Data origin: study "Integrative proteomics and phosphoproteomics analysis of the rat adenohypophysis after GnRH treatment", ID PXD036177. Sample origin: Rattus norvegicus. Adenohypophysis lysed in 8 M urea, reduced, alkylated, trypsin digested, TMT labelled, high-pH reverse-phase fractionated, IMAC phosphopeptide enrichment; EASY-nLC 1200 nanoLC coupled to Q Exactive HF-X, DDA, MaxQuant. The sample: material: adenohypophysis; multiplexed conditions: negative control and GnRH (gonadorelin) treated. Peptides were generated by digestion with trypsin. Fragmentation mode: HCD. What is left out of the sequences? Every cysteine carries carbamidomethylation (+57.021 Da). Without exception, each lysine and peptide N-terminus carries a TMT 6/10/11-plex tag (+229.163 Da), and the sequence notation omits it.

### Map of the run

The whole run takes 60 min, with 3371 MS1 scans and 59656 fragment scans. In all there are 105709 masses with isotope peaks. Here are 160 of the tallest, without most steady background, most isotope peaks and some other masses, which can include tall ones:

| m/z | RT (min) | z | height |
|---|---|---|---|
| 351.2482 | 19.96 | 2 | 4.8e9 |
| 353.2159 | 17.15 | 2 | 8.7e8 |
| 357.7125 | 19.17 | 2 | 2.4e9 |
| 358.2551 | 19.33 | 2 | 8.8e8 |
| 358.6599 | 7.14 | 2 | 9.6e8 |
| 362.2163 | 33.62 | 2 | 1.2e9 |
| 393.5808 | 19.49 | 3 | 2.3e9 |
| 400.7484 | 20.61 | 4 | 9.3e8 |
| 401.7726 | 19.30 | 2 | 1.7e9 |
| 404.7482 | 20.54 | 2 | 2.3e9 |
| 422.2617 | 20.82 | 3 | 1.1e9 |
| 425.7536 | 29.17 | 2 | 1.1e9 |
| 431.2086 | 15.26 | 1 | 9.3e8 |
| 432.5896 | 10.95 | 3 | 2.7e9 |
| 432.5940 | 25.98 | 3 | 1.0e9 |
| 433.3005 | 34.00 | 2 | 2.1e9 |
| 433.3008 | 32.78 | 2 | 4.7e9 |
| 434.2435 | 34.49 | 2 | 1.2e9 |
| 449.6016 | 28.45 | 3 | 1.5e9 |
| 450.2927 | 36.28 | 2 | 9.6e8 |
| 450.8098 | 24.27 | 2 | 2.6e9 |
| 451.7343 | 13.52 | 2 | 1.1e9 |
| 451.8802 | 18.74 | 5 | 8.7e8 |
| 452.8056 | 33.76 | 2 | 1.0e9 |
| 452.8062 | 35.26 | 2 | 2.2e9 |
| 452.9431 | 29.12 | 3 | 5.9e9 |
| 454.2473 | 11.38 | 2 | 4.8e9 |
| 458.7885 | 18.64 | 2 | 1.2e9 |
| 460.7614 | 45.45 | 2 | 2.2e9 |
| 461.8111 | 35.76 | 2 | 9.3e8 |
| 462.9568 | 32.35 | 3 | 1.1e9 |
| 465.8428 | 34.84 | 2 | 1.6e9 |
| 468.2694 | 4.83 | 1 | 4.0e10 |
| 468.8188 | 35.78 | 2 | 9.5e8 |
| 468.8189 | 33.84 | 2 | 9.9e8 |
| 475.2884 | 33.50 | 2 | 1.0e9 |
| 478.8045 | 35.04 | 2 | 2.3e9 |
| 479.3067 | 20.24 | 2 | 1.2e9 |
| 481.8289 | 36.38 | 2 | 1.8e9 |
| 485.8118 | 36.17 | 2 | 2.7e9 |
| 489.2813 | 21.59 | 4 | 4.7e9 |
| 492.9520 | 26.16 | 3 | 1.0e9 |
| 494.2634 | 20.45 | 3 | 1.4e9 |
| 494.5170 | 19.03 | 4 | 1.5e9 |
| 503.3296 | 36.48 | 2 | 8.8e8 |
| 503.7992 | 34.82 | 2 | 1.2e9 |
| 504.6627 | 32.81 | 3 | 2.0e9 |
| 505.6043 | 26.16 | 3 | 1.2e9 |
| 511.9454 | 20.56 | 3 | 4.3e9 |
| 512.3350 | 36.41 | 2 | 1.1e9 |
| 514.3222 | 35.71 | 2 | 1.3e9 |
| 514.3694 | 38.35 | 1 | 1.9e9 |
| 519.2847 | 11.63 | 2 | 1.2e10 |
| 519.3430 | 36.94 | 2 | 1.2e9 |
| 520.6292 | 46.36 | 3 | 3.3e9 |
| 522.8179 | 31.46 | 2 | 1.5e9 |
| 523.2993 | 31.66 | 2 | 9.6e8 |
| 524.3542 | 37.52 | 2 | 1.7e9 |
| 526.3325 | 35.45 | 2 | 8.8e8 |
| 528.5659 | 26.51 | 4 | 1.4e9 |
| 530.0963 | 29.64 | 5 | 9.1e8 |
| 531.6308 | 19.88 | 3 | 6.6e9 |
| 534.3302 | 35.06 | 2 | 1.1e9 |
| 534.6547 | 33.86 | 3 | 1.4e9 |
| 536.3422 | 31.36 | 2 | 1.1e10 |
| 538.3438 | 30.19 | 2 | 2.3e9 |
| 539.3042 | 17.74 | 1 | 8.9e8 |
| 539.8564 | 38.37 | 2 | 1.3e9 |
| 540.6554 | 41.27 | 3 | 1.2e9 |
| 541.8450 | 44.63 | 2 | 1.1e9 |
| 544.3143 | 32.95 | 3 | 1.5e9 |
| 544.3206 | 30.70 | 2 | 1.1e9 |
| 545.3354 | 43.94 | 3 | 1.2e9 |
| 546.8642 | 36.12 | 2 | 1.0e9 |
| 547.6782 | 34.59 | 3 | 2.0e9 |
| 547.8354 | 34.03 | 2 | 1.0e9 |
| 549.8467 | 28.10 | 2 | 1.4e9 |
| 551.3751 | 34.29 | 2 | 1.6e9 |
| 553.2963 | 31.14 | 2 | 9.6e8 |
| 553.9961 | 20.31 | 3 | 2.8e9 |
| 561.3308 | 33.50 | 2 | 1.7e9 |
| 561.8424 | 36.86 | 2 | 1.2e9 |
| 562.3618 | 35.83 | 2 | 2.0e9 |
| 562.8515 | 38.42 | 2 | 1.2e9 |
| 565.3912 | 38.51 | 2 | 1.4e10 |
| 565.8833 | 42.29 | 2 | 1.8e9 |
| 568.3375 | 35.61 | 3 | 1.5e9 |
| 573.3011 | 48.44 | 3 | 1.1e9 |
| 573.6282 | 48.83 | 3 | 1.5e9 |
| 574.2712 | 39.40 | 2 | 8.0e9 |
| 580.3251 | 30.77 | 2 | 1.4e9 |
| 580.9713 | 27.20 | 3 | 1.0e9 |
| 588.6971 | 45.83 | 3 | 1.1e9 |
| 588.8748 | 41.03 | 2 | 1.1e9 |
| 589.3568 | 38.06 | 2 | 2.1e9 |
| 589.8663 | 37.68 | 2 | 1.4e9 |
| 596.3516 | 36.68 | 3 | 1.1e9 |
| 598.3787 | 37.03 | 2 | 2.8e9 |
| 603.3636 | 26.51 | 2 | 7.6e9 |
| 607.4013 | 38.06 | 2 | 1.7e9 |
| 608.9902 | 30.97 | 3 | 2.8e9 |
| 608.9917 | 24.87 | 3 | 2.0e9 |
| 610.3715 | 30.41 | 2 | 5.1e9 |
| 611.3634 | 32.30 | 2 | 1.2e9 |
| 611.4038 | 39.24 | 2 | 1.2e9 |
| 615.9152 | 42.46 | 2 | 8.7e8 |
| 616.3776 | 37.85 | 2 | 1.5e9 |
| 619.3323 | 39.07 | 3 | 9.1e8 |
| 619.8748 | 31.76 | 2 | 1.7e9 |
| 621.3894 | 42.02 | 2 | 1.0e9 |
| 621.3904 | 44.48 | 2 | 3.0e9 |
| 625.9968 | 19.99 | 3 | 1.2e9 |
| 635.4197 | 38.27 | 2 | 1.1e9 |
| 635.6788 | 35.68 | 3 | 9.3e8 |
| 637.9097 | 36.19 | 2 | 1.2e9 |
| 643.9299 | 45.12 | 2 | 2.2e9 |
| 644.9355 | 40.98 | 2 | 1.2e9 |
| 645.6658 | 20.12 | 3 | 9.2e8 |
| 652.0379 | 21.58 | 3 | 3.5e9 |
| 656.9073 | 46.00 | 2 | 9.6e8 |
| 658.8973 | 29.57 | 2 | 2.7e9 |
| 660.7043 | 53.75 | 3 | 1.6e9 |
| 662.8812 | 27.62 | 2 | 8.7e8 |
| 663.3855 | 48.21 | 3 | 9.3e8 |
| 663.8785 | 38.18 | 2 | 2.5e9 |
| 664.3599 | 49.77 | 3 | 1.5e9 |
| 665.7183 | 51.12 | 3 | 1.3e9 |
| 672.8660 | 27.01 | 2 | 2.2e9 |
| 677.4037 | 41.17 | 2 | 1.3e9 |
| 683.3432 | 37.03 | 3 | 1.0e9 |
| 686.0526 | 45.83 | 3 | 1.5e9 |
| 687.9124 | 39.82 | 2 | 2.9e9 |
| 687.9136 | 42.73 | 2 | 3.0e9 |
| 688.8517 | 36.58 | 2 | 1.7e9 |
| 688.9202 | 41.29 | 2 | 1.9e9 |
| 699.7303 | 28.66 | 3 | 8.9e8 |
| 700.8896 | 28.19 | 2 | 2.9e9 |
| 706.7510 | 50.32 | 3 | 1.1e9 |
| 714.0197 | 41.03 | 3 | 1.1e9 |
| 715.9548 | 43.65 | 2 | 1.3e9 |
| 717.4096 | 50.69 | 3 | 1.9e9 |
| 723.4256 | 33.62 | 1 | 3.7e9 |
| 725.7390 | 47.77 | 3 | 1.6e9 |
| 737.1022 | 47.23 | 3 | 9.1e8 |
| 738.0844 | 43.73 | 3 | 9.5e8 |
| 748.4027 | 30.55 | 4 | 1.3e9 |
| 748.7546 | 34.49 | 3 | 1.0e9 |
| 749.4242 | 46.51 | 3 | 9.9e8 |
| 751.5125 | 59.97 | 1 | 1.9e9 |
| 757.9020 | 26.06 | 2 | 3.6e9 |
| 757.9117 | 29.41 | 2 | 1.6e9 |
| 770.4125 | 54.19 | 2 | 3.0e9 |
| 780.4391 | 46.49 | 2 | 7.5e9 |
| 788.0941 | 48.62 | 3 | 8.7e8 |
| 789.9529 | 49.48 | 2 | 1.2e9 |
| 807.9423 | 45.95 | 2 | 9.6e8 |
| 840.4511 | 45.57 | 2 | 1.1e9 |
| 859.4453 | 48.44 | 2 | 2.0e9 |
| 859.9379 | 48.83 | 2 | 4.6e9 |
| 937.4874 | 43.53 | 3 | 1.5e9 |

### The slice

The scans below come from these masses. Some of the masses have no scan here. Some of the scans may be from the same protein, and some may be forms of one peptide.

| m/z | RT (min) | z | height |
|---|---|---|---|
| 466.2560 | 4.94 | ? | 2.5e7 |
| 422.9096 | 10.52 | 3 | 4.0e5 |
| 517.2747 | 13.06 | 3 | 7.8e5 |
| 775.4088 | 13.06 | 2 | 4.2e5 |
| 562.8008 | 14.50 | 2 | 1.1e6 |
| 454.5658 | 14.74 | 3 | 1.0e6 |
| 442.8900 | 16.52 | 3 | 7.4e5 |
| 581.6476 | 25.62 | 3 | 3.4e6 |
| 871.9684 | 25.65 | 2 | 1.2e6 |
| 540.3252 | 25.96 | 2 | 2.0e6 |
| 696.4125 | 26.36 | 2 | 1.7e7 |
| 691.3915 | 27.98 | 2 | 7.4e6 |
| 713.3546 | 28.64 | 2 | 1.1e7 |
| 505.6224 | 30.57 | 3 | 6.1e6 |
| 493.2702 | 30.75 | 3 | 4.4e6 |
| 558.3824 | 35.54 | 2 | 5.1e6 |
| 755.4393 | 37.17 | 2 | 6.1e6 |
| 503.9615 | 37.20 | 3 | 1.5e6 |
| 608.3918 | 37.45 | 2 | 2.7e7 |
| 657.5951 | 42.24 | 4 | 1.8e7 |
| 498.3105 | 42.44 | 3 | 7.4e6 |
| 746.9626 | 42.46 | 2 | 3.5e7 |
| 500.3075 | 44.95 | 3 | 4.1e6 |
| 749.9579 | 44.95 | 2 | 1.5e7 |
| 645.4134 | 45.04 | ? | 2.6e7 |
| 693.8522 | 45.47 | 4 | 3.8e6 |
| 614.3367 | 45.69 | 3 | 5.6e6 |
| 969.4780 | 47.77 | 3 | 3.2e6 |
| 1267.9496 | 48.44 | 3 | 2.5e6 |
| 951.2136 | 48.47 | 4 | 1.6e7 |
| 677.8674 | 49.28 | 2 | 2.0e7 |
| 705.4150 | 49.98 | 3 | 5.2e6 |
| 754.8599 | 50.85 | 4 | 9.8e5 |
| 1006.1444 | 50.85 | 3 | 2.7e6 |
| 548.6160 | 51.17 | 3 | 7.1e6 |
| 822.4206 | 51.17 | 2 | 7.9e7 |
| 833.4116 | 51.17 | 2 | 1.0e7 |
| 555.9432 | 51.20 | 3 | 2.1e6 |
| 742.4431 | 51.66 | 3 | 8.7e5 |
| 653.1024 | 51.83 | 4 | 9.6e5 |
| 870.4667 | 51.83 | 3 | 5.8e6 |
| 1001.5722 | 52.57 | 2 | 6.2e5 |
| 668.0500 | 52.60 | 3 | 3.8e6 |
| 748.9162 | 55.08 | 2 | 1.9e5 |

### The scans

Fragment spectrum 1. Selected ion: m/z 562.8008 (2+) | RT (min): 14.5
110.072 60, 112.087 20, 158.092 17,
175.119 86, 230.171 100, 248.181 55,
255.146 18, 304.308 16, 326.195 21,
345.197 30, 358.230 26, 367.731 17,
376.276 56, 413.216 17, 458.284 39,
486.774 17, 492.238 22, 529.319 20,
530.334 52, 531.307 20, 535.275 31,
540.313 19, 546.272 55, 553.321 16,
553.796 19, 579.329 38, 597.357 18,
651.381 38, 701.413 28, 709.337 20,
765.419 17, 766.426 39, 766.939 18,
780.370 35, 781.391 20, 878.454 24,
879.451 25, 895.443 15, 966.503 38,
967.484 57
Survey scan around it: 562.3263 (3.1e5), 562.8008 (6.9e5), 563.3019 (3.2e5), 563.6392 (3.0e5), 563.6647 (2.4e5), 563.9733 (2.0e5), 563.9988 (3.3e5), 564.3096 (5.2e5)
Sequence: NSDYAVAR (near certain)
From: Phospholipid-transporting ATPase (Atp11b, A0A8I6ATU1)
Fragment assignments: y1+ at 175.119 | y5+ at 579.329 | y7+ at 781.391 | b3+ at 546.272 | b4+ at 709.337 | b5+ at 780.370 | b6+ at 879.451 | y1-NH3+ at 158.092 | parent-H2O++ at 553.796 | immonium R-NH3 at 112.087 | tag ion at 230.171

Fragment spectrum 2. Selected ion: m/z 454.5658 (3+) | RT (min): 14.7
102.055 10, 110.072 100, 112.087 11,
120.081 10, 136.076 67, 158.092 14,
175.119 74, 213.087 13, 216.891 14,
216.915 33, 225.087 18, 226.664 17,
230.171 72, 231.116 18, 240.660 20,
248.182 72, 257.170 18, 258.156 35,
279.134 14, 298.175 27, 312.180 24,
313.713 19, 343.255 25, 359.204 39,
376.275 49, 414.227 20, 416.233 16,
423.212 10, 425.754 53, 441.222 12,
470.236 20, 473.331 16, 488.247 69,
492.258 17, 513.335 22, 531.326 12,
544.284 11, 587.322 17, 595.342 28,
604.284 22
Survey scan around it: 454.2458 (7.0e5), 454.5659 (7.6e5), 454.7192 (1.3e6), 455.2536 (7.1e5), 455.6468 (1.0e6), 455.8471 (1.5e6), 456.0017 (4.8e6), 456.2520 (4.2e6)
Sequence: IHDYYEHR (near certain)
From: Potassium/sodium hyperpolarization-activated cyclic nucleotide-gated channel 1 (Hcn1, Q9JKB0) (or a close relative)
Fragment assignments: y1+ at 175.119 | y2+ at 312.180 | y3+ at 441.222 | y4+ at 604.284 | b1+ at 343.255 | b2++ at 240.660 | b3+ at 595.342 | b3++ at 298.175 | y1-NH3+ at 158.092 | y3-H2O+ at 423.212 | immonium E at 102.055 | immonium H at 110.072 | immonium R-NH3 at 112.087 | immonium Y at 136.076 | tag ion at 230.171

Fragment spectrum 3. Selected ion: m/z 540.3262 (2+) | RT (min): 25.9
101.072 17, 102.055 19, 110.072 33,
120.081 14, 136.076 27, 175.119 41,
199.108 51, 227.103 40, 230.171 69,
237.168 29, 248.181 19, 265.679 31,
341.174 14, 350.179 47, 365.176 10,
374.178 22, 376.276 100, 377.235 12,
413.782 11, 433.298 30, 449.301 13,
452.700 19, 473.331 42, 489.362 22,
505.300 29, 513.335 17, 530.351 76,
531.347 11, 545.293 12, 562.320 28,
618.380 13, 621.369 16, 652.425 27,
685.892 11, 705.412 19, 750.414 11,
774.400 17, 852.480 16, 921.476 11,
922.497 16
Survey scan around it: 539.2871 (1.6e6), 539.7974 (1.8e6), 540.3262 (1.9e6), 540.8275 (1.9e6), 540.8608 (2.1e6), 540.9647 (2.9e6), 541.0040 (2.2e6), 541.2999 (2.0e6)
Sequence: TIYIANR (toss-up); else AGTTSGK (long shot)
From: Phospholipid-transporting ATPase (Atp11b, A0A8I6ATU1), if the peptide is right
Fragment assignments (best match): y1+ at 175.119 | immonium Y at 136.076 | tag ion at 230.171

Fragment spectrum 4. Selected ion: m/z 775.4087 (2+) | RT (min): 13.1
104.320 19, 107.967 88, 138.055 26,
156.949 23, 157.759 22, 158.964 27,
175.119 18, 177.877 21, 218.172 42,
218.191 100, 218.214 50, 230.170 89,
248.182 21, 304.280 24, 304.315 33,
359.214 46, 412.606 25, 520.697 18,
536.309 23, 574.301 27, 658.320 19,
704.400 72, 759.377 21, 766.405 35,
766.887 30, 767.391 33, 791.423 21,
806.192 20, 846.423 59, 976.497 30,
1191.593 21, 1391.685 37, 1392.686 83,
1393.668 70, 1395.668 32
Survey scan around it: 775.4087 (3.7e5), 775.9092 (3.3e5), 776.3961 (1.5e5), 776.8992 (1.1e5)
Sequence: ESQGQSPACK (near certain)
From: Selenoprotein P (Selenop, P25236)
Fragment assignments: y2+ at 536.309 | y4+ at 704.400 | y5+ at 791.423 | y7+ at 976.497 | y9+ at 1191.593 | b1+ at 359.214 | b3+ at 574.301 | b5+ at 759.377 | b6+ at 846.423 | parent-H2O++ at 766.405 | parent-NH3++ at 766.887 | tag ion at 230.170 | parent-NH3++ iso1 at 767.391

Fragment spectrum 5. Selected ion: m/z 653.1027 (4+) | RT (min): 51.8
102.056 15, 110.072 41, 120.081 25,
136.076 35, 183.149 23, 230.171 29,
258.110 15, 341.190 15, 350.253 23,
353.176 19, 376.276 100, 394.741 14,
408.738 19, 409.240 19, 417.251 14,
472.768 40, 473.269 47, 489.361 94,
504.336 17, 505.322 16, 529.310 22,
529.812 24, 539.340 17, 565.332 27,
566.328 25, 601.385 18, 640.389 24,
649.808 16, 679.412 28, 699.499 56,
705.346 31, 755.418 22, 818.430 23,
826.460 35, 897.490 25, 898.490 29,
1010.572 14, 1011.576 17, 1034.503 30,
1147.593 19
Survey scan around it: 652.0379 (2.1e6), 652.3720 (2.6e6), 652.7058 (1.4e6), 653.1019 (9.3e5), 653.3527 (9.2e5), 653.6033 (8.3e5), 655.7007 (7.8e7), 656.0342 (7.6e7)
Sequence: NVDM[+15.9949]LSELVQEYDEPILK (very likely)
From: Nucleosome assembly protein 1-like 4 (Nap1l4, Q5U2Z3)
Fragment assignments: y1+ at 376.276 | y2+ at 489.361 | y4+ at 699.499 | y4++ at 350.253 | b4+ at 705.346 | b5+ at 818.430 | b7+ at 1034.503 | b8+ at 1147.593 | immonium E at 102.056 | immonium Y at 136.076 | tag ion at 230.171
Another precursor seems to contribute: AQHLHQLAADTYK [z=3] - y2+ at 539.340 | b3+ at 566.328 | y3+ at 640.389 | b4+ at 679.412 | y4+ at 755.418 | y6+ at 897.490 | y7+ at 1010.572

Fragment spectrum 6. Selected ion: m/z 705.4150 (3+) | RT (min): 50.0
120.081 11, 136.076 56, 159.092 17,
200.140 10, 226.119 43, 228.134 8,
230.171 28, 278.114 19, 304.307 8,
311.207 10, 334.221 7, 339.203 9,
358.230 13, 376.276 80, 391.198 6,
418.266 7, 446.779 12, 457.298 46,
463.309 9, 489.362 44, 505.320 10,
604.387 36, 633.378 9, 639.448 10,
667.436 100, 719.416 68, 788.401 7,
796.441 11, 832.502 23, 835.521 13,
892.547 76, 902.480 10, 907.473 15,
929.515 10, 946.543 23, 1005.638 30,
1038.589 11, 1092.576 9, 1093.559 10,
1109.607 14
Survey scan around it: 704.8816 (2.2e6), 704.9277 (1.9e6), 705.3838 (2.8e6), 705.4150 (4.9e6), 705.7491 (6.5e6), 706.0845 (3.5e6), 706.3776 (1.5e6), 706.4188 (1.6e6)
Sequence: QVPLPAGIYNLDDLK (near certain)
From: DNA 5'-3' helicase (Ercc2, A0A8I6AH26)
Fragment assignments: y1+ at 376.276 | y2+ at 489.362 | y3+ at 604.387 | y4+ at 719.416 | y5+ at 832.502 | y6+ at 946.543 | y7+ at 1109.607 | b1+ at 358.230 | b2+ at 457.298 | b4+ at 667.436 | b6+ at 835.521 | b7+ at 892.547 | b8+ at 1005.638 | y6-NH3+ at 929.515 | y7-NH3+ at 1092.576 | int(NL-CO) at 200.140 | int(PAG) at 226.119 | int(NL) at 228.134 | int(YN) at 278.114 | int(LPAG) at 339.203 | int(IYN) at 391.198 | immonium Y at 136.076 | tag ion at 230.171

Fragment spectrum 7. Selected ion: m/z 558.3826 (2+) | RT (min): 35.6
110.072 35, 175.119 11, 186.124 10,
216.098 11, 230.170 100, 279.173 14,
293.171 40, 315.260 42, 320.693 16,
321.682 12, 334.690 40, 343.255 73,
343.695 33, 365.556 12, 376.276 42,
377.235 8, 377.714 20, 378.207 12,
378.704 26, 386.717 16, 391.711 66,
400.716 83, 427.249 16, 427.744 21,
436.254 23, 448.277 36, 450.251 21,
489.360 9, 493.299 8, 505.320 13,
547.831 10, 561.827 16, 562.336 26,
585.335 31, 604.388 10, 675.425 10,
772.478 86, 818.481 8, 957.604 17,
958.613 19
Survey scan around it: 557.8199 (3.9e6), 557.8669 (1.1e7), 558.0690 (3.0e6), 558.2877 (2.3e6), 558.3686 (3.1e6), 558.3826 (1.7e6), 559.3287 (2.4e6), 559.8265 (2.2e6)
Sequence: no confident match

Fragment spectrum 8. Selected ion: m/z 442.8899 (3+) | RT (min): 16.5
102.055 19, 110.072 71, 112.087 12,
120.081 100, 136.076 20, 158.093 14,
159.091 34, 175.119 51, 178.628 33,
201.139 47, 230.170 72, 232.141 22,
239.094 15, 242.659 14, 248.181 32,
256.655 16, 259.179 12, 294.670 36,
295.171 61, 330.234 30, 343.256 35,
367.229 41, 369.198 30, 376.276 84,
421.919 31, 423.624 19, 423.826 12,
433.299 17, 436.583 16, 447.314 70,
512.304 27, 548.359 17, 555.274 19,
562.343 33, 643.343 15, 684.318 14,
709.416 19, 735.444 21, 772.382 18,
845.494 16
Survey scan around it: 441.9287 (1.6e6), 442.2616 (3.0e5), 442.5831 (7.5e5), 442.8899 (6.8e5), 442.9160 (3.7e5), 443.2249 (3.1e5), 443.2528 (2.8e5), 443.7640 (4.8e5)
Sequence: HFEEWHGR (near certain)
From: SIN3 transcription regulator family member B (Sin3b, A0ABK0LBX2)
Fragment assignments: y1+ at 175.119 | y2+ at 232.141 | y3+ at 369.198 | y4+ at 555.274 | y5+ at 684.318 | b1+ at 367.229 | b3+ at 643.343 | b4+ at 772.382 | y1-NH3+ at 158.093 | immonium E at 102.055 | immonium H at 110.072 | immonium R-NH3 at 112.087 | immonium F at 120.081 | immonium W at 159.091 | tag ion at 230.170

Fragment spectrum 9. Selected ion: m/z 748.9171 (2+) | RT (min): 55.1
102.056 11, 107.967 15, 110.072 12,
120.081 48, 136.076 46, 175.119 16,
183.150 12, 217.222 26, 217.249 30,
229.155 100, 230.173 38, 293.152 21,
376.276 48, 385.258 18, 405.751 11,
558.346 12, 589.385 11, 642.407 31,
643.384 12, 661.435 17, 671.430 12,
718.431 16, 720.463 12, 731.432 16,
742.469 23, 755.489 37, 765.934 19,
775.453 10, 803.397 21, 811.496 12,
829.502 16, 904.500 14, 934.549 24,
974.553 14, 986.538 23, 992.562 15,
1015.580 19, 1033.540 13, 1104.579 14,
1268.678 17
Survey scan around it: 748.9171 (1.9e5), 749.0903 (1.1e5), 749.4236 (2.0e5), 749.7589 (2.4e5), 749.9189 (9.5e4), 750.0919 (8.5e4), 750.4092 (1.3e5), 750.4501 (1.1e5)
Sequence: VTQLASYFEPL (near certain)
From: Talin 2 (Tln2, D3ZA84)
Fragment assignments: y2+ at 229.155 | b3+ at 558.346 | b4+ at 671.430 | b5+ at 742.469 | b6+ at 829.502 | b7+ at 992.562 | b9+ at 1268.678 | b6-H2O+ at 811.496 | b7-H2O+ at 974.553 | immonium E at 102.056 | immonium F at 120.081 | immonium Y at 136.076 | tag ion at 230.173

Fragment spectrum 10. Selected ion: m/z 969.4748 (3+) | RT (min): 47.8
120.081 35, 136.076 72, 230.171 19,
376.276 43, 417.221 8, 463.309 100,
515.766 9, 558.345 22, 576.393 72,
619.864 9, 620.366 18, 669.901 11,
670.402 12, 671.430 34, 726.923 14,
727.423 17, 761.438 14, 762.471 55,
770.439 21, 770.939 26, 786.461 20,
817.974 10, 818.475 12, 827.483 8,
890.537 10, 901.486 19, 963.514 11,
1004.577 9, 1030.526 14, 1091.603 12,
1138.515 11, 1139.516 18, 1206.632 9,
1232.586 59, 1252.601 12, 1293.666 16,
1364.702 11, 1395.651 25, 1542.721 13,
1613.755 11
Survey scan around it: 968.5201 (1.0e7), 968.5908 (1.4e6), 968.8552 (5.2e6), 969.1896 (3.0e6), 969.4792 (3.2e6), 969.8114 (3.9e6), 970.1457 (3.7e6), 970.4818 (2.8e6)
Sequence: TQVIDDESDYFASDSNQWLSK (near certain)
From: Thyroid hormone receptor interactor 4 (Trip4, A0ABK0LWZ7)
Fragment assignments: y1+ at 376.276 | y2+ at 463.309 | y3+ at 576.393 | y4+ at 762.471 | y5+ at 890.537 | y6+ at 1004.577 | y7+ at 1091.603 | y8+ at 1206.632 | y9+ at 1293.666 | y10+ at 1364.702 | b3+ at 558.345 | b4+ at 671.430 | b5+ at 786.461 | b6+ at 901.486 | b7+ at 1030.526 | b9+ at 1232.586 | b10+ at 1395.651 | b11+ at 1542.721 | b12+ at 1613.755 | immonium F at 120.081 | immonium Y at 136.076 | tag ion at 230.171

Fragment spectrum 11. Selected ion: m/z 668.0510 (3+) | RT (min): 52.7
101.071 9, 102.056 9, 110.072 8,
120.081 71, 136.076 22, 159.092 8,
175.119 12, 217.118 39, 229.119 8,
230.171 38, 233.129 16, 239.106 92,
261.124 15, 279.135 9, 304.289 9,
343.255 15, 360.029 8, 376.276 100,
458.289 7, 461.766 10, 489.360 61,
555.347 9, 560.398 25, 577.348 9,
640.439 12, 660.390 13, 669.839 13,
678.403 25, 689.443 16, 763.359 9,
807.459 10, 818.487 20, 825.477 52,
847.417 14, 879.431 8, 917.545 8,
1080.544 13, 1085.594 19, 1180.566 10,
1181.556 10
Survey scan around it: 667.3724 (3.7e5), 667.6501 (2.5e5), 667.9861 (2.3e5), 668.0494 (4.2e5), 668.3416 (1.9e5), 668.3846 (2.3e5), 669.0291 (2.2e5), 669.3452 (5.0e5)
Sequence: SFLTFPYVEEAIK (near certain)
From: Selenoprotein P (Selenop, P25236)
Fragment assignments: y1+ at 376.276 | y2+ at 489.360 | y3+ at 560.398 | y4+ at 689.443 | y5+ at 818.487 | y6+ at 917.545 | b3+ at 577.348 | b4+ at 678.403 | b5+ at 825.477 | b7+ at 1085.594 | b4-H2O+ at 660.390 | b5-H2O+ at 807.459 | int(VE) at 229.119 | int(PY-CO) at 233.129 | int(PY) at 261.124 | immonium E at 102.056 | immonium F at 120.081 | immonium Y at 136.076 | tag ion at 230.171

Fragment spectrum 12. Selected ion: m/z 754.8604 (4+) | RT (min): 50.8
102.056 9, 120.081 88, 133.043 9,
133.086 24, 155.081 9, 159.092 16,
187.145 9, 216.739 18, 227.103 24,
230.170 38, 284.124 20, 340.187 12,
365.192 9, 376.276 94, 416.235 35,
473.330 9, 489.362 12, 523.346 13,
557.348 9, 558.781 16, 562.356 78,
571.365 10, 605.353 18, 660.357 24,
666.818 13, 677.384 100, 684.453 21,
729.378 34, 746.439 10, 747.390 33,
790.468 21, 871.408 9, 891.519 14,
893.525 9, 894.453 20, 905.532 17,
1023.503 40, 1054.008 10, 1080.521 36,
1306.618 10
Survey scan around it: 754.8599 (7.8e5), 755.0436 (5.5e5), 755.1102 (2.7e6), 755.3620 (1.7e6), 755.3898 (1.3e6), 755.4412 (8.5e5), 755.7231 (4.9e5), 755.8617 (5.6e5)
Sequence: ADPFSFEGPEIVDCDGCTIDWK (near certain)
From: Nucleosome assembly protein 1-like 4 (Nap1l4, Q5U2Z3)
Fragment assignments: y1+ at 376.276 | y2+ at 562.356 | y3+ at 677.384 | y4+ at 790.468 | y5+ at 891.519 | b2+ at 416.235 | b4+ at 660.357 | b5+ at 747.390 | b6+ at 894.453 | b7+ at 1023.503 | b8+ at 1080.521 | b10+ at 1306.618 | b5-H2O+ at 729.378 | int(GP) at 155.081 | int(PE) at 227.103 | int(EGP) at 284.124 | int(PEI) at 340.187 | immonium E at 102.056 | immonium F at 120.081 | immonium C(cam) at 133.043 | immonium W at 159.092 | tag ion at 230.170

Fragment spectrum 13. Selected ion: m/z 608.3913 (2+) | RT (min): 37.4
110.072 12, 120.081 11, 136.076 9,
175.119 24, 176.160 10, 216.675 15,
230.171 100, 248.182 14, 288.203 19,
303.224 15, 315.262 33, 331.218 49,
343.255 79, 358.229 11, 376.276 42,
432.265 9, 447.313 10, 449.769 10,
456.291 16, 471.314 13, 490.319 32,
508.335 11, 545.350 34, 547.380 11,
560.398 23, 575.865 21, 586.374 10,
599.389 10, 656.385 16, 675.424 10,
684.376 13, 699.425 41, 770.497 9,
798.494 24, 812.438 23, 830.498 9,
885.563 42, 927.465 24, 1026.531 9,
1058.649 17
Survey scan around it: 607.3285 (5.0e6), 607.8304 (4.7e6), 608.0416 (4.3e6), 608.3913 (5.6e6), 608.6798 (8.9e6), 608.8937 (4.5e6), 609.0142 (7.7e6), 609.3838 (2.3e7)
Sequence: TPLDLAK (toss-up); else TPLDIAK (long shot)
From: Thyroid hormone receptor interactor 4 (Trip4, A0ABK0LWZ7)
Fragment assignments (best match): y1+ at 376.276 | y2+ at 447.313 | y3+ at 560.398 | y4+ at 675.424 | y6+ at 885.563 | b1+ at 331.218 | b4+ at 656.385 | y5-H2O+ at 770.497 | a1+ at 303.224 | parent-H2O++ at 599.389 | tag ion at 230.171

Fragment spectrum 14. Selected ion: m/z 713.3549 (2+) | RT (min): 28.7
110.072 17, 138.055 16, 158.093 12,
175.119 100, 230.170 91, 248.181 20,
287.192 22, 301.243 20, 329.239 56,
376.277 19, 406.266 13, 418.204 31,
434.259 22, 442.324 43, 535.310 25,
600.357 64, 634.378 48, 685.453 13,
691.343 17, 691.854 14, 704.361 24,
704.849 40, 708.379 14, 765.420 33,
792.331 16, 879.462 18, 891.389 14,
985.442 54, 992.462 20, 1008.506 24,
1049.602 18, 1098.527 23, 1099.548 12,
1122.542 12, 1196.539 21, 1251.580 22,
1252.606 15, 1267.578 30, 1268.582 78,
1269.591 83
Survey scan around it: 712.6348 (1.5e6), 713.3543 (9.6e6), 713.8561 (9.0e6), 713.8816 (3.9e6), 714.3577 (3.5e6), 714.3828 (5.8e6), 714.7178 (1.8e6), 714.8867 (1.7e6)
Sequence: GFTVMNENER (near certain)
From: Choline-phosphate cytidylyltransferase A (Pcyt1a, P19836)
Fragment assignments: y1+ at 175.119 | y3+ at 418.204 | y6+ at 792.331 | y7+ at 891.389 | y8+ at 992.462 | b1+ at 287.192 | b2+ at 434.259 | b3+ at 535.310 | b4+ at 634.378 | b5+ at 765.420 | b6+ at 879.462 | b7+ at 1008.506 | b8+ at 1122.542 | b9+ at 1251.580 | y1-NH3+ at 158.093 | a2+ at 406.266 | parent-NH3++ at 704.849 | tag ion at 230.170

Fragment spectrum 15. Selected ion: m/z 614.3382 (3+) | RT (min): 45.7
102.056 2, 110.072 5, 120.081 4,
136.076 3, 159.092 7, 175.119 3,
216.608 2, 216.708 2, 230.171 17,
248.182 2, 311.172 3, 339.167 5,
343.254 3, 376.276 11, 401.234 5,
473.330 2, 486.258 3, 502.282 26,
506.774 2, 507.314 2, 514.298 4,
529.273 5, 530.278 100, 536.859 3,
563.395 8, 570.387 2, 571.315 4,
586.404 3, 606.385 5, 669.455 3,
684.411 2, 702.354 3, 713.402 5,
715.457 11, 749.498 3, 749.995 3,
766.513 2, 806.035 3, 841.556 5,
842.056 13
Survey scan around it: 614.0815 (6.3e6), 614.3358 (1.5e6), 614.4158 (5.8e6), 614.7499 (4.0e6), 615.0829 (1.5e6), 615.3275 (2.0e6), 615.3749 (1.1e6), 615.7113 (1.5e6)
Sequence: FHLASADWIAEPVR (very likely)
From: Large ribosomal subunit protein mL62 (Mrpl58, A0A8I6GEF9)
Fragment assignments: y1+ at 175.119 | y5+ at 571.315 | y6+ at 684.411 | b2+ at 514.298 | b7++ at 486.258 | immonium E at 102.056 | immonium H at 110.072 | immonium F at 120.081 | immonium W at 159.092 | tag ion at 230.171

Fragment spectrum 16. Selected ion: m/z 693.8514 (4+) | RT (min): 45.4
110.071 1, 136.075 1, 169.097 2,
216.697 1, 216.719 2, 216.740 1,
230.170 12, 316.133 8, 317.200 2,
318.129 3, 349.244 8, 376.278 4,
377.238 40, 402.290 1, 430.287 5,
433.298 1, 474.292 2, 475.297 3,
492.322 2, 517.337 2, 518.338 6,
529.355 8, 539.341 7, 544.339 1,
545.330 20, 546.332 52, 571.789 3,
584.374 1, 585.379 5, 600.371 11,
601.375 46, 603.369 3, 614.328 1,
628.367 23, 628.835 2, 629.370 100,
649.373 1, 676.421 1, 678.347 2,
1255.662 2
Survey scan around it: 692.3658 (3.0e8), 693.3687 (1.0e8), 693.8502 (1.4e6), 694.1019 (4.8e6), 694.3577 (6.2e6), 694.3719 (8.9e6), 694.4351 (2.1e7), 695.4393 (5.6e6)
Sequence: IDFVAHDDIPYSSAGSDDVYK (toss-up)
From: Choline-phosphate cytidylyltransferase A (Pcyt1a, P19836) (or a close relative), if the peptide is right
Fragment assignments: y1+ at 376.278 | y2+ at 539.341 | b8++ at 571.789 | b9+ at 1255.662 | a2+ at 430.287 | immonium H at 110.071 | immonium Y at 136.075 | tag ion at 230.170

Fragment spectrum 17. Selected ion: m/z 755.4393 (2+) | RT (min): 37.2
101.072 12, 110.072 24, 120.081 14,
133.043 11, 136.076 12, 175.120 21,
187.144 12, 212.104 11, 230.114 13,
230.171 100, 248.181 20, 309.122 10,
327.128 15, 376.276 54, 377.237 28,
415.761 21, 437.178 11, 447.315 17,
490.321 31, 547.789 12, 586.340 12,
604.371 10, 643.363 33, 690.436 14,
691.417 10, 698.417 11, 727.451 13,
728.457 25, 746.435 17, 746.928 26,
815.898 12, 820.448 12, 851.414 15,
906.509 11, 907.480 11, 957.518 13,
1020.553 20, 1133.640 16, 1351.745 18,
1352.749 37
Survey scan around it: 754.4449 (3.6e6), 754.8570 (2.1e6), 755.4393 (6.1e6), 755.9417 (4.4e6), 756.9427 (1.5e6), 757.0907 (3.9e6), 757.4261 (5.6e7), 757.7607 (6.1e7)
Sequence: FLNSESINK (near certain)
From: Erbin (Erbin, A0A8I6AE43)
Fragment assignments: y1+ at 376.276 | y4+ at 690.436 | y6+ at 906.509 | y8+ at 1133.640 | b1+ at 377.237 | b2+ at 490.321 | b3+ at 604.371 | b5+ at 820.448 | b6+ at 907.480 | b7+ at 1020.553 | parent-H2O++ at 746.435 | parent-NH3++ at 746.928 | immonium F at 120.081 | tag ion at 230.171

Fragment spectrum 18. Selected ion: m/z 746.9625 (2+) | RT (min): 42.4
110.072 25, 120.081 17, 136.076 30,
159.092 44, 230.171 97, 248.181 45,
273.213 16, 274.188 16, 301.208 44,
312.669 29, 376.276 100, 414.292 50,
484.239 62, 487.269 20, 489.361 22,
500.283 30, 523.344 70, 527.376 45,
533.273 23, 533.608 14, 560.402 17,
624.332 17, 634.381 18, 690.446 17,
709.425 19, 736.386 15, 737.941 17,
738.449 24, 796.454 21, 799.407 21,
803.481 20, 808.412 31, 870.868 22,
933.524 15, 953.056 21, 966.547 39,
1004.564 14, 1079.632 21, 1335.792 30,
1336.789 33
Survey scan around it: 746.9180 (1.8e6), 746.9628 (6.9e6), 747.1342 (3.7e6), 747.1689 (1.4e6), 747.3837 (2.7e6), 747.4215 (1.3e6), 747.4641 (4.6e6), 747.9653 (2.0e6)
Sequence: ALIYNEALK (near certain)
From: Protein S100-A6 (S100a6, P05964)
Fragment assignments: y1+ at 376.276 | y2+ at 489.361 | y3+ at 560.402 | y5+ at 803.481 | y6+ at 966.547 | y7+ at 1079.632 | b1+ at 301.208 | b2+ at 414.292 | b3+ at 527.376 | b4+ at 690.446 | b6+ at 933.524 | b7+ at 1004.564 | a1+ at 273.213 | parent-NH3++ at 738.449 | immonium Y at 136.076 | tag ion at 230.171

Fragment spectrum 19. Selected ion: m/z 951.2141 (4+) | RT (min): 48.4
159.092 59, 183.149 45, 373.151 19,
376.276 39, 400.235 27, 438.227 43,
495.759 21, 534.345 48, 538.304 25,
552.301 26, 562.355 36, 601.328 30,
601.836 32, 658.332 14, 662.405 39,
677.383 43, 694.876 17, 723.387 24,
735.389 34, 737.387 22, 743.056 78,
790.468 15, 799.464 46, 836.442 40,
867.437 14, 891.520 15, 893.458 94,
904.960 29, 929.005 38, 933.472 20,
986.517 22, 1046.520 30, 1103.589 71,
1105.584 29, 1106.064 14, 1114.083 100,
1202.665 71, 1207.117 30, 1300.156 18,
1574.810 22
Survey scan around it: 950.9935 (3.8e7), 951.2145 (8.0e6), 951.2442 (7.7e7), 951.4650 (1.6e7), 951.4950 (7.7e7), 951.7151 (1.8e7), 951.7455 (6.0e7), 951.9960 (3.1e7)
Compared with scan 12, this peptide measures about 785.41 Da heavier. Shared peaks include scan 12's y1+, y2+, y3+, y4+ and y5+.
Sequence: SEPDKADPFSFEGPEIVDCDGCTIDWK (very likely)
From: Nucleosome assembly protein 1-like 4 (Nap1l4, Q5U2Z3)
Fragment assignments: y1+ at 376.276 | y2+ at 562.355 | y3+ at 677.383 | y4+ at 790.468 | y5+ at 891.520 | b4+ at 658.332 | b7++ at 601.328 | b9++ at 723.387 | b12++ at 904.960 | b13++ at 933.472 | b15++ at 1046.520 | immonium W at 159.092

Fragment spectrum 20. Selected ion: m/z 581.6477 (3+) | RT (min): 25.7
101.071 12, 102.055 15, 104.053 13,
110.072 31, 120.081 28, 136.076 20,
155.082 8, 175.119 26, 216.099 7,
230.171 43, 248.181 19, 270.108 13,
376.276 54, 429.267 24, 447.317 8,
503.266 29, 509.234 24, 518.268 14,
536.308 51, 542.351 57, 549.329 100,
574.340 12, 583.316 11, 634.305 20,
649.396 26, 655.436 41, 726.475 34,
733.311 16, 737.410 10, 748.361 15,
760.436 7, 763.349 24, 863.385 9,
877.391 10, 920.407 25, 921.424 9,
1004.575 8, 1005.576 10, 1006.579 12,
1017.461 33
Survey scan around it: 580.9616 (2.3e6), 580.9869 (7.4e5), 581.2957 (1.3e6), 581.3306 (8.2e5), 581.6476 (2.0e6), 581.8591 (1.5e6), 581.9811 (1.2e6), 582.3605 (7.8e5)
Sequence: QALIAPGDTESQQR (near certain)
From: Talin 2 (Tln2, D3ZA84)
Fragment assignments: y1+ at 175.119 | y4+ at 518.268 | y6+ at 748.361 | y7+ at 863.385 | y8+ at 920.407 | y9+ at 1017.461 | y9++ at 509.234 | b2+ at 429.267 | b3+ at 542.351 | b4+ at 655.436 | b5+ at 726.475 | int(PGD) at 270.108 | immonium Q at 101.071 | immonium E at 102.055 | tag ion at 230.171

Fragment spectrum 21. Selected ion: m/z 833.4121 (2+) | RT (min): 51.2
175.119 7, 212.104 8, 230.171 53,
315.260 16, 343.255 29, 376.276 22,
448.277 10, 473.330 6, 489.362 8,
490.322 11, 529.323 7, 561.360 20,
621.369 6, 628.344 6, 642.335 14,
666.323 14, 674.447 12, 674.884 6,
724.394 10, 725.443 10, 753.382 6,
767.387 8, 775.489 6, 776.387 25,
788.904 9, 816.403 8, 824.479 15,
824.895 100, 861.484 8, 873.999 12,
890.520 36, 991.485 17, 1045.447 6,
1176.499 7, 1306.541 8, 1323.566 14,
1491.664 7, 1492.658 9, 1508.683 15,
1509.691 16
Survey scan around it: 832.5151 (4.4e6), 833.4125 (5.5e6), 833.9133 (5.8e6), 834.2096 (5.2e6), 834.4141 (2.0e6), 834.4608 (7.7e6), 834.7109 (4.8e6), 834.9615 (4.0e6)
Sequence: LFMAQALQEYSN plus a sodium ion in place of a proton (+21.982 Da), site not determined (long shot)
From: Eukaryotic translation initiation factor 3 subunit H (Eif3h, Q6P9U8), if the peptide is right
Fragment assignments: y9+ at 1045.447 | y10+ at 1176.499 | y11+ at 1323.566 | b1+ at 343.255 | b2+ at 490.322 | b3+ at 621.369 | y11-NH3+ at 1306.541 | a1+ at 315.260 | parent-NH3++ at 824.895 | tag ion at 230.171

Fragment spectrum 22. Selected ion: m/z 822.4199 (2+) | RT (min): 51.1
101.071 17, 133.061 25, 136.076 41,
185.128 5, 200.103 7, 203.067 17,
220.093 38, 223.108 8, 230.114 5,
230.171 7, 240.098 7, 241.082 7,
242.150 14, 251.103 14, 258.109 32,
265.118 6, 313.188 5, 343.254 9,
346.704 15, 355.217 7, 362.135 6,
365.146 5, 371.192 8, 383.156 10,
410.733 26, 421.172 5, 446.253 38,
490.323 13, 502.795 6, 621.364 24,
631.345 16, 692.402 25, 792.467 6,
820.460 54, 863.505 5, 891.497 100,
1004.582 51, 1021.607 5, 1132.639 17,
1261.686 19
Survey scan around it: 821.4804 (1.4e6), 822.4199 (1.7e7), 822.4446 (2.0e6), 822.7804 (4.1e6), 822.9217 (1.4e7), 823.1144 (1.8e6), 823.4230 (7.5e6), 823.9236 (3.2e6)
Sequence: LFMAQALQEYSN (near certain)
From: Eukaryotic translation initiation factor 3 subunit H (Eif3h, Q6P9U8)
Fragment assignments: y1+ at 133.061 | y2+ at 220.093 | y3+ at 383.156 | b1+ at 343.254 | b2+ at 490.323 | b3+ at 621.364 | b4+ at 692.402 | b5+ at 820.460 | b6+ at 891.497 | b7+ at 1004.582 | b8+ at 1132.639 | b9+ at 1261.686 | y2-NH3+ at 203.067 | y3-H2O+ at 365.146 | a5+ at 792.467 | a6+ at 863.505 | int(AL) at 185.128 | int(AQ) at 200.103 | int(YS-CO) at 223.108 | int(QE-CO) at 230.114 | int(QE-H2O) at 240.098 | int(LQ) at 242.150 | int(YS) at 251.103 | int(QE) at 258.109 | int(QAL) at 313.188 | int(LQE) at 371.192 | int(QEY) at 421.172 | immonium Q at 101.071 | immonium Y at 136.076 | tag ion at 230.171

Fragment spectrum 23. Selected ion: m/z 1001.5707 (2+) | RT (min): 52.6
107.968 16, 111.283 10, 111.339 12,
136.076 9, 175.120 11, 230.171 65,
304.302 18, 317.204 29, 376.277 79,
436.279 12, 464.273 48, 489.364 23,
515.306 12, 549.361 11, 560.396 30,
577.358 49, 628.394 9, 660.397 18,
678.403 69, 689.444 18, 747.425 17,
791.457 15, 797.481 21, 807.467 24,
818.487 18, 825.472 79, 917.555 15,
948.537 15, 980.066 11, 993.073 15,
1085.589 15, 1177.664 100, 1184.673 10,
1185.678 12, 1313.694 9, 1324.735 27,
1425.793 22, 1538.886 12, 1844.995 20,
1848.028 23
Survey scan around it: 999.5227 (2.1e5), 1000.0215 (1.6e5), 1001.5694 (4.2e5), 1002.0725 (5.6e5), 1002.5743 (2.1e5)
Same neutral mass as scan 11, at another charge and at about the same time. Recurring here: that scan's b5+, b7+, y1+, y2+, y3+, y4+, y5+ and y6+.
Sequence: SFLTFPYVEEAIK (near certain)
From: Selenoprotein P (Selenop, P25236)
Fragment assignments: y1+ at 376.277 | y2+ at 489.364 | y3+ at 560.396 | y4+ at 689.444 | y5+ at 818.487 | y6+ at 917.555 | y8+ at 1177.664 | y9+ at 1324.735 | y10+ at 1425.793 | y11+ at 1538.886 | b1+ at 317.204 | b2+ at 464.273 | b3+ at 577.358 | b4+ at 678.403 | b5+ at 825.472 | b7+ at 1085.589 | b8+ at 1184.673 | b9+ at 1313.694 | b4-H2O+ at 660.397 | b5-H2O+ at 807.467 | a2+ at 436.279 | a3+ at 549.361 | a5+ at 797.481 | parent-NH3++ at 993.073 | immonium Y at 136.076 | tag ion at 230.171 | b8+ iso1 at 1185.678

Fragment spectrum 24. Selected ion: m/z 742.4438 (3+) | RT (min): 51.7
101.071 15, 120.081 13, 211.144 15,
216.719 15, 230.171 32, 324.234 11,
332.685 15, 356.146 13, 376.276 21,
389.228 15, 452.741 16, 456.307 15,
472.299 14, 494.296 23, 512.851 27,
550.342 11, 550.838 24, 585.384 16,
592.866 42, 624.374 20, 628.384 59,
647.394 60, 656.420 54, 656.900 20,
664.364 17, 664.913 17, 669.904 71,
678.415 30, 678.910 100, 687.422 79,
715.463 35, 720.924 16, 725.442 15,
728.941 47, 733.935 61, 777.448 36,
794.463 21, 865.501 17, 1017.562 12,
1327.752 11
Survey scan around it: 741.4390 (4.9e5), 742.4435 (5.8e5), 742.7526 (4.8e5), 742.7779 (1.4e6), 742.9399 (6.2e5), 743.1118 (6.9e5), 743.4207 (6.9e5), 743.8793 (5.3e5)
Sequence: APEHIPLLFIAFPSSK (near certain)
From: All-trans-retinol 13,14-reductase (Retsat, A0ABK0LTG2)
Fragment assignments: y1+ at 376.276 | y3+ at 550.342 | y4+ at 647.394 | y5+ at 794.463 | y6+ at 865.501 | b4+ at 664.364 | b4++ at 332.685 | b5+ at 777.448 | b5++ at 389.228 | b7++ at 494.296 | b8++ at 550.838 | b9++ at 624.374 | immonium F at 120.081 | tag ion at 230.171

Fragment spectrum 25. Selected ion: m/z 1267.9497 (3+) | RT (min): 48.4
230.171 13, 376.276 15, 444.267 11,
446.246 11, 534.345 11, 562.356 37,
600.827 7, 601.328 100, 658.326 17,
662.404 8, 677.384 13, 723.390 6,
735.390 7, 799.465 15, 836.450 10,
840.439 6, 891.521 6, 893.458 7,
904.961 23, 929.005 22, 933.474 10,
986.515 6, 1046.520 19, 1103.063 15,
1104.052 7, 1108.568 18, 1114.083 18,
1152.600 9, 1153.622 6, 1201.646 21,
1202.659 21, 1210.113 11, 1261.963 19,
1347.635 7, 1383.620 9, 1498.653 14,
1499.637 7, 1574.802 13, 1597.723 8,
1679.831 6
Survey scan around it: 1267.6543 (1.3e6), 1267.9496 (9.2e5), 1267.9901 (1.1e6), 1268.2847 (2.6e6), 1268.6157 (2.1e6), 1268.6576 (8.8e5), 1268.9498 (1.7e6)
Same neutral mass as scan 19, in a different charge state and at about the same time. The peaks in common include scan 19's b9++, b12++, b13++, b15++, y1+, y2+, y3+ and y5+.
Sequence: SEPDKADPFSFEGPEIVDCDGCTIDWK (near certain)
From: Nucleosome assembly protein 1-like 4 (Nap1l4, Q5U2Z3)
Fragment assignments: y1+ at 376.276 | y2+ at 562.356 | y3+ at 677.384 | y5+ at 891.521 | y7+ at 1108.568 | y9+ at 1383.620 | y10+ at 1498.653 | y11+ at 1597.723 | b2+ at 446.246 | b4+ at 658.326 | b7+ at 1201.646 | b7++ at 601.328 | b9++ at 723.390 | b11++ at 840.439 | b12++ at 904.961 | b13++ at 933.474 | b15++ at 1046.520 | b16++ at 1103.063 | b17++ at 1152.600 | b18++ at 1210.113 | b20++ at 1347.635 | tag ion at 230.171 | b7+ iso1 at 1202.659

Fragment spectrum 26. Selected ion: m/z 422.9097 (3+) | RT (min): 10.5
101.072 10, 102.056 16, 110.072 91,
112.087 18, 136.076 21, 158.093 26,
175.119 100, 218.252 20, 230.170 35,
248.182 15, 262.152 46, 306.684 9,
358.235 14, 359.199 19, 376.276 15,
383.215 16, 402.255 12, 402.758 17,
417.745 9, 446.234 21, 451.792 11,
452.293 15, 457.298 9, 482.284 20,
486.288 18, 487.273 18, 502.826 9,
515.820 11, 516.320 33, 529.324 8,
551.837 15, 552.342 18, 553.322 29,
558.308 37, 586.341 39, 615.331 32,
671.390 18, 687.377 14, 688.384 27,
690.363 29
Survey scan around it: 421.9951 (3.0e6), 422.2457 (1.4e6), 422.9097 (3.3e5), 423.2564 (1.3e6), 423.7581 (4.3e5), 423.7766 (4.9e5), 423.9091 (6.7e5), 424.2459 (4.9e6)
Sequence: QQEVAVAHR (near certain)
From: Centrosomal protein 152 (Cep152, A0ABK0M6U6)
Fragment assignments: y1+ at 175.119 | y3+ at 383.215 | y4+ at 482.284 | y5+ at 553.322 | b2+ at 486.288 | b3+ at 615.331 | y1-NH3+ at 158.093 | immonium Q at 101.072 | immonium E at 102.056 | immonium H at 110.072 | immonium R-NH3 at 112.087 | tag ion at 230.170

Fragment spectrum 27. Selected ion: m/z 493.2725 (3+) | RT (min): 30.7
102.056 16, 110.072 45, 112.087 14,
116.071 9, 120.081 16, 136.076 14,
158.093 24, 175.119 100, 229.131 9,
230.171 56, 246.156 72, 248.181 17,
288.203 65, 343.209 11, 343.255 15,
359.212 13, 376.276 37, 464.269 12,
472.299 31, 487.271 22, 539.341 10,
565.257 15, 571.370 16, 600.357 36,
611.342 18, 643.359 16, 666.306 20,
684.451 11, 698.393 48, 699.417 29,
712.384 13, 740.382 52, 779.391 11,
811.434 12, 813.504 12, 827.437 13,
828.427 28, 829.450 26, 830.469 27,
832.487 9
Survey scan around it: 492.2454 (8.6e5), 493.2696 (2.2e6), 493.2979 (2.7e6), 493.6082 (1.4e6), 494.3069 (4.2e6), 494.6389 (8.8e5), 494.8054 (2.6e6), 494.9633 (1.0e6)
Sequence: AGELVLTSESSR (near certain)
From: Large ribosomal subunit protein mL62 (Mrpl58, A0A8I6GEF9)
Fragment assignments: y1+ at 175.119 | y5+ at 565.257 | y6+ at 666.306 | y7+ at 779.391 | b3+ at 487.271 | b4+ at 600.357 | y1-NH3+ at 158.093 | immonium E at 102.056 | immonium R-NH3 at 112.087 | tag ion at 230.171

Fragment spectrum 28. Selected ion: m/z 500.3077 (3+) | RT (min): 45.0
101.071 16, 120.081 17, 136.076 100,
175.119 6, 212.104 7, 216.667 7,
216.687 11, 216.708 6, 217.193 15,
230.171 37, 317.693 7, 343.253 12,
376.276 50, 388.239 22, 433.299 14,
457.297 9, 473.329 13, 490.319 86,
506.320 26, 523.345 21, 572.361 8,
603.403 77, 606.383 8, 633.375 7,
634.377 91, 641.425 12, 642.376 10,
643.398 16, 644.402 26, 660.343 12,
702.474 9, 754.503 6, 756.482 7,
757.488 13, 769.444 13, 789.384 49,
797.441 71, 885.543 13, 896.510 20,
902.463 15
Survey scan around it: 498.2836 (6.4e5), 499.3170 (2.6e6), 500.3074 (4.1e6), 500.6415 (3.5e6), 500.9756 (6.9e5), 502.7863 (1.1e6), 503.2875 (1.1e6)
Sequence: IYQYVINK (near certain)
From: CTP synthase (Ctps1, A0ABK0L143)
Fragment assignments: y1+ at 376.276 | y2+ at 490.319 | y3+ at 603.403 | y4+ at 702.474 | b1+ at 343.253 | b2+ at 506.320 | b3+ at 634.377 | b4+ at 797.441 | b5+ at 896.510 | a3+ at 606.383 | a4+ at 769.444 | immonium Q at 101.071 | immonium Y at 136.076 | tag ion at 230.171

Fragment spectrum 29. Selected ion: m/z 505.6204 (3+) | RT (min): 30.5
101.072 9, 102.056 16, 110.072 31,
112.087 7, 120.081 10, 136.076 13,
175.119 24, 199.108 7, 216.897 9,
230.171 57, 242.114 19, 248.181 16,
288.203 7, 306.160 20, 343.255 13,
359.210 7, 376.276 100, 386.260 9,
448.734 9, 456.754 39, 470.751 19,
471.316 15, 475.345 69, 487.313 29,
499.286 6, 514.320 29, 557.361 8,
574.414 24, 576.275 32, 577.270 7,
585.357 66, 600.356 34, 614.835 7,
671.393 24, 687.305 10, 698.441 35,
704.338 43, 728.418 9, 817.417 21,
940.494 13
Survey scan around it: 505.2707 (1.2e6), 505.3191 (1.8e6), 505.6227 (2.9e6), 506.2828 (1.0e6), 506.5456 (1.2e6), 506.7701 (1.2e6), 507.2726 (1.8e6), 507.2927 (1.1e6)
Sequence: VGQALLQGNTER (near certain)
From: Protein tyrosine phosphatase SH-PTP2 (Q62987)
Fragment assignments: y1+ at 175.119 | y5+ at 576.275 | y6+ at 704.338 | y7+ at 817.417 | b2+ at 386.260 | b3+ at 514.320 | b4+ at 585.357 | b5+ at 698.441 | y6-NH3+ at 687.305 | y8-H2O++ at 456.754 | a4+ at 557.361 | immonium Q at 101.072 | immonium E at 102.056 | immonium R-NH3 at 112.087 | tag ion at 230.171

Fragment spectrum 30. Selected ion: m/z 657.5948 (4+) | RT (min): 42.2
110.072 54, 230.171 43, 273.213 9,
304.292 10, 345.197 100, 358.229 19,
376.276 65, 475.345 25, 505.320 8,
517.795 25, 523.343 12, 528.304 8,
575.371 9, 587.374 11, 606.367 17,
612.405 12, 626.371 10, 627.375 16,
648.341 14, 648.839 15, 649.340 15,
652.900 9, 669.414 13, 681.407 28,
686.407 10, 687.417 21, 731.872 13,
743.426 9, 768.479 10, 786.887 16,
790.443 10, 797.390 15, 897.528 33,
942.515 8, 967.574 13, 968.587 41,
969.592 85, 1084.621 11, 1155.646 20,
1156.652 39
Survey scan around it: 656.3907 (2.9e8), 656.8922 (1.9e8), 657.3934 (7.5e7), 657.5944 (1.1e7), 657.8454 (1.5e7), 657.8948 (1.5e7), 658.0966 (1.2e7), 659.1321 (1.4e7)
Sequence: QPLTVEHMYEDISQDHVK (near certain)
From: Ubiquitin-like-conjugating enzyme ATG3 (Atg3, Q6AZ50)
Fragment assignments: y1+ at 376.276 | y2+ at 475.345 | y3+ at 612.405 | y6+ at 942.515 | y7++ at 528.304 | y10++ at 731.872 | y11++ at 797.390 | b1+ at 358.229 | b4+ at 669.414 | b5+ at 768.479 | b6+ at 897.528 | b7++ at 517.795 | b11++ at 786.887 | immonium H at 110.072 | tag ion at 230.171

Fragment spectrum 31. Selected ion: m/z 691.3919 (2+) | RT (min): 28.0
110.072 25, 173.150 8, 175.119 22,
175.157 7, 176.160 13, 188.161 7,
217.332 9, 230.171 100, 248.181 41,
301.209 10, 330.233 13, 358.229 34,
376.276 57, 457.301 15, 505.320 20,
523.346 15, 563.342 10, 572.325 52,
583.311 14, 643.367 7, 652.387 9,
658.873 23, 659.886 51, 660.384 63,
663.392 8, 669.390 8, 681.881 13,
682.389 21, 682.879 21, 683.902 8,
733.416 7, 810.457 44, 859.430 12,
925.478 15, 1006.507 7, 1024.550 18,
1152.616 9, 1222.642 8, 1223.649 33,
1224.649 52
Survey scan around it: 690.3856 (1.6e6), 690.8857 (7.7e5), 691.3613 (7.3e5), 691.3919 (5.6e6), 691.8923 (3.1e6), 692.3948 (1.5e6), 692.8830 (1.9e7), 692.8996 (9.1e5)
Sequence: QVN[+0.9840]GTEFK (near certain)
From: Large ribosomal subunit protein mL62 (Mrpl58, A0A8I6GEF9)
Fragment assignments: y1+ at 376.276 | y2+ at 523.346 | y3+ at 652.387 | y5+ at 810.457 | y6+ at 925.478 | y7+ at 1024.550 | b1+ at 358.229 | b2+ at 457.301 | b3+ at 572.325 | b6+ at 859.430 | b7+ at 1006.507 | a1+ at 330.233 | parent-H2O++ at 682.389 | parent-NH3++ at 682.879 | tag ion at 230.171

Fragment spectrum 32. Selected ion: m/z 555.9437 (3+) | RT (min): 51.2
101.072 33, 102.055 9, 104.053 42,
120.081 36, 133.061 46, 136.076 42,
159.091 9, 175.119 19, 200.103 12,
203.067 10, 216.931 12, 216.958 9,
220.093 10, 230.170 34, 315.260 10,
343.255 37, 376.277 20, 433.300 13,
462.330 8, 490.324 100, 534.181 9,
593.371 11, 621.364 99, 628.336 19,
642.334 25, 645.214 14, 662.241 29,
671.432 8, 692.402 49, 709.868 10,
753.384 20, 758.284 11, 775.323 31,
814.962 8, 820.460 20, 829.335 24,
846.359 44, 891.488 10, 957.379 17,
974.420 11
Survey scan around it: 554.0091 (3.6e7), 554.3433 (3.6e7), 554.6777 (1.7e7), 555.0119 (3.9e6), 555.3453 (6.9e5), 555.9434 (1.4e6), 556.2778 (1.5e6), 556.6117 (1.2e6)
Against scan 22, the neutral mass is about 21.98 Da heavier. Recurring here: scan 22's b1+, b2+, b3+, b4+, b5+, y1+ and y2+.
Sequence: LFMAQALQEYSN with a sodium ion in place of a proton (+21.982 Da) (unlocalised) (very likely)
From: Eukaryotic translation initiation factor 3 subunit H (Eif3h, Q6P9U8)
Fragment assignments: y1+ at 133.061 | y2+ at 220.093 | y4+ at 534.181 | y5+ at 662.241 | y6+ at 775.323 | y7+ at 846.359 | y8+ at 974.420 | b1+ at 343.255 | b2+ at 490.324 | b3+ at 621.364 | b4+ at 692.402 | b5+ at 820.460 | y2-NH3+ at 203.067 | y5-NH3+ at 645.214 | y7-NH3+ at 829.335 | a1+ at 315.260 | a2+ at 462.330 | a3+ at 593.371 | int(AQ) at 200.103 | immonium Q at 101.072 | immonium M at 104.053 | immonium F at 120.081 | immonium Y at 136.076 | tag ion at 230.170

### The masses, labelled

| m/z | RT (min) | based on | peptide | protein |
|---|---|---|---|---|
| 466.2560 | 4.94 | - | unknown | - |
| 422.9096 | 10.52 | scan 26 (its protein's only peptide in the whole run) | QQEVAVAHR | Cep152 (rests on one peptide) |
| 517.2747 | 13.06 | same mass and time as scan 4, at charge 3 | ESQGQSPACK | Selenop |
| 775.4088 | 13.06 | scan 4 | ESQGQSPACK | Selenop |
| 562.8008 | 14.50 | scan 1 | NSDYAVAR | Atp11b |
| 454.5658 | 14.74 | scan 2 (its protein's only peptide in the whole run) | IHDYYEHR | Hcn1 (or a close relative) (rests on one peptide) |
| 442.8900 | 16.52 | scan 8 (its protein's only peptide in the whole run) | HFEEWHGR | Sin3b (rests on one peptide) |
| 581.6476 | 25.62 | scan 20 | QALIAPGDTESQQR | Tln2 |
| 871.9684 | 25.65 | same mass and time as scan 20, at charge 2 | QALIAPGDTESQQR | Tln2 |
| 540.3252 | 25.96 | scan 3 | TIYIANR (uncertain) | Atp11b, if the peptide is right |
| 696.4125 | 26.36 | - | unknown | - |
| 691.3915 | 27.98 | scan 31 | QVN[+0.9840]GTEFK | Mrpl58 |
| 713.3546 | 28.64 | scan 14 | GFTVMNENER | Pcyt1a |
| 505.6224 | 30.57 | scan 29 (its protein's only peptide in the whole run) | VGQALLQGNTER | Protein tyrosine phosphatase SH-PTP2 (Q62987) (rests on one peptide) |
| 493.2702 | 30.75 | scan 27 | AGELVLTSESSR | Mrpl58 |
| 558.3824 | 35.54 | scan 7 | unknown | - |
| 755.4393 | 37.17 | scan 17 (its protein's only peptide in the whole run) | FLNSESINK | Erbin (rests on one peptide) |
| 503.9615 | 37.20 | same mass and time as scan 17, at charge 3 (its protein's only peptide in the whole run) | FLNSESINK | Erbin (rests on one peptide) |
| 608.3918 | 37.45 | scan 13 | TPLDLAK (I or L uncertain) | Trip4 |
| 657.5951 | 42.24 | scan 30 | QPLTVEHMYEDISQDHVK | Atg3 |
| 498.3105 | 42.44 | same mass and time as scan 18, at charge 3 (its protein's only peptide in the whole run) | ALIYNEALK | S100a6 (rests on one peptide) |
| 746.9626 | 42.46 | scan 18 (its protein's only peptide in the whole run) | ALIYNEALK | S100a6 (rests on one peptide) |
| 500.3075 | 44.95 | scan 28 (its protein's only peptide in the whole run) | IYQYVINK | Ctps1 (rests on one peptide) |
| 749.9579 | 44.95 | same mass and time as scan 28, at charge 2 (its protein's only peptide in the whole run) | IYQYVINK | Ctps1 (rests on one peptide) |
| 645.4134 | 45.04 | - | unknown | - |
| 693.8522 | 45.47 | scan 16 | IDFVAHDDIPYSSAGSDDVYK (uncertain) | Pcyt1a (or a close relative), if the peptide is right |
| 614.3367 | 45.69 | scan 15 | FHLASADWIAEPVR | Mrpl58 |
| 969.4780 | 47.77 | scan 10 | TQVIDDESDYFASDSNQWLSK | Trip4 |
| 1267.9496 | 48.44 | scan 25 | SEPDKADPFSFEGPEIVDCDGCTIDWK | Nap1l4 |
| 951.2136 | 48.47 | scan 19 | SEPDKADPFSFEGPEIVDCDGCTIDWK | Nap1l4 |
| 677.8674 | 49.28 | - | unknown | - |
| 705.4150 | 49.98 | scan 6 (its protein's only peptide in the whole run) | QVPLPAGIYNLDDLK | Ercc2 (rests on one peptide) |
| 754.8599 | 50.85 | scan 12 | ADPFSFEGPEIVDCDGCTIDWK | Nap1l4 |
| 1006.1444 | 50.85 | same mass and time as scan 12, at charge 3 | ADPFSFEGPEIVDCDGCTIDWK | Nap1l4 |
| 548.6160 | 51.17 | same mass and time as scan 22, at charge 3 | LFMAQALQEYSN | Eif3h |
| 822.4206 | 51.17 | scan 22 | LFMAQALQEYSN | Eif3h |
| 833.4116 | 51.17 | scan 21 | LFMAQALQEYSN, carrying a sodium ion in place of a proton (+21.982 Da) at an undetermined site (only a guess) | Eif3h, if the peptide is right |
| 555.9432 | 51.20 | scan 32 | LFMAQALQEYSN with a sodium ion in place of a proton (+21.982 Da) (unlocalised) | Eif3h |
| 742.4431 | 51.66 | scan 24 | APEHIPLLFIAFPSSK | Retsat |
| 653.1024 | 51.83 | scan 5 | NVDM[+15.9949]LSELVQEYDEPILK | Nap1l4 |
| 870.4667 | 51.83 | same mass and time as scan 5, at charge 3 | NVDM[+15.9949]LSELVQEYDEPILK | Nap1l4 |
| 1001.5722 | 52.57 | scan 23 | SFLTFPYVEEAIK | Selenop |
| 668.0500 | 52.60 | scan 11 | SFLTFPYVEEAIK | Selenop |
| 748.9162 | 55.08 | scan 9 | VTQLASYFEPL | Tln2 |

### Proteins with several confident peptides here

- Scans 4, 11 and 23: 2 peptides of Selenoprotein P (Selenop, P25236). These scans cover residues 20-29 and 152-164 of its 385 residues.
- Scans 5, 12, 19 and 25: 3 peptides of Nucleosome assembly protein 1-like 4 (Nap1l4, Q5U2Z3). These scans cover residues 169-186 and 229-255 of its 386 residues.
- Scans 9 and 20: 2 peptides of Talin 2 (Tln2, D3ZA84). These scans cover residues 1175-1188 and 1735-1745 of its 2559 residues.
- Scans 10 and 13: 2 peptides of Thyroid hormone receptor interactor 4 (Trip4, A0ABK0LWZ7). These scans cover residues 284-290 and 435-455 of its 736 residues.
- Scans 15, 27 and 31: 3 peptides of Large ribosomal subunit protein mL62 (Mrpl58, A0A8I6GEF9). These scans cover residues 84-91, 154-167 and 181-192 of its 257 residues.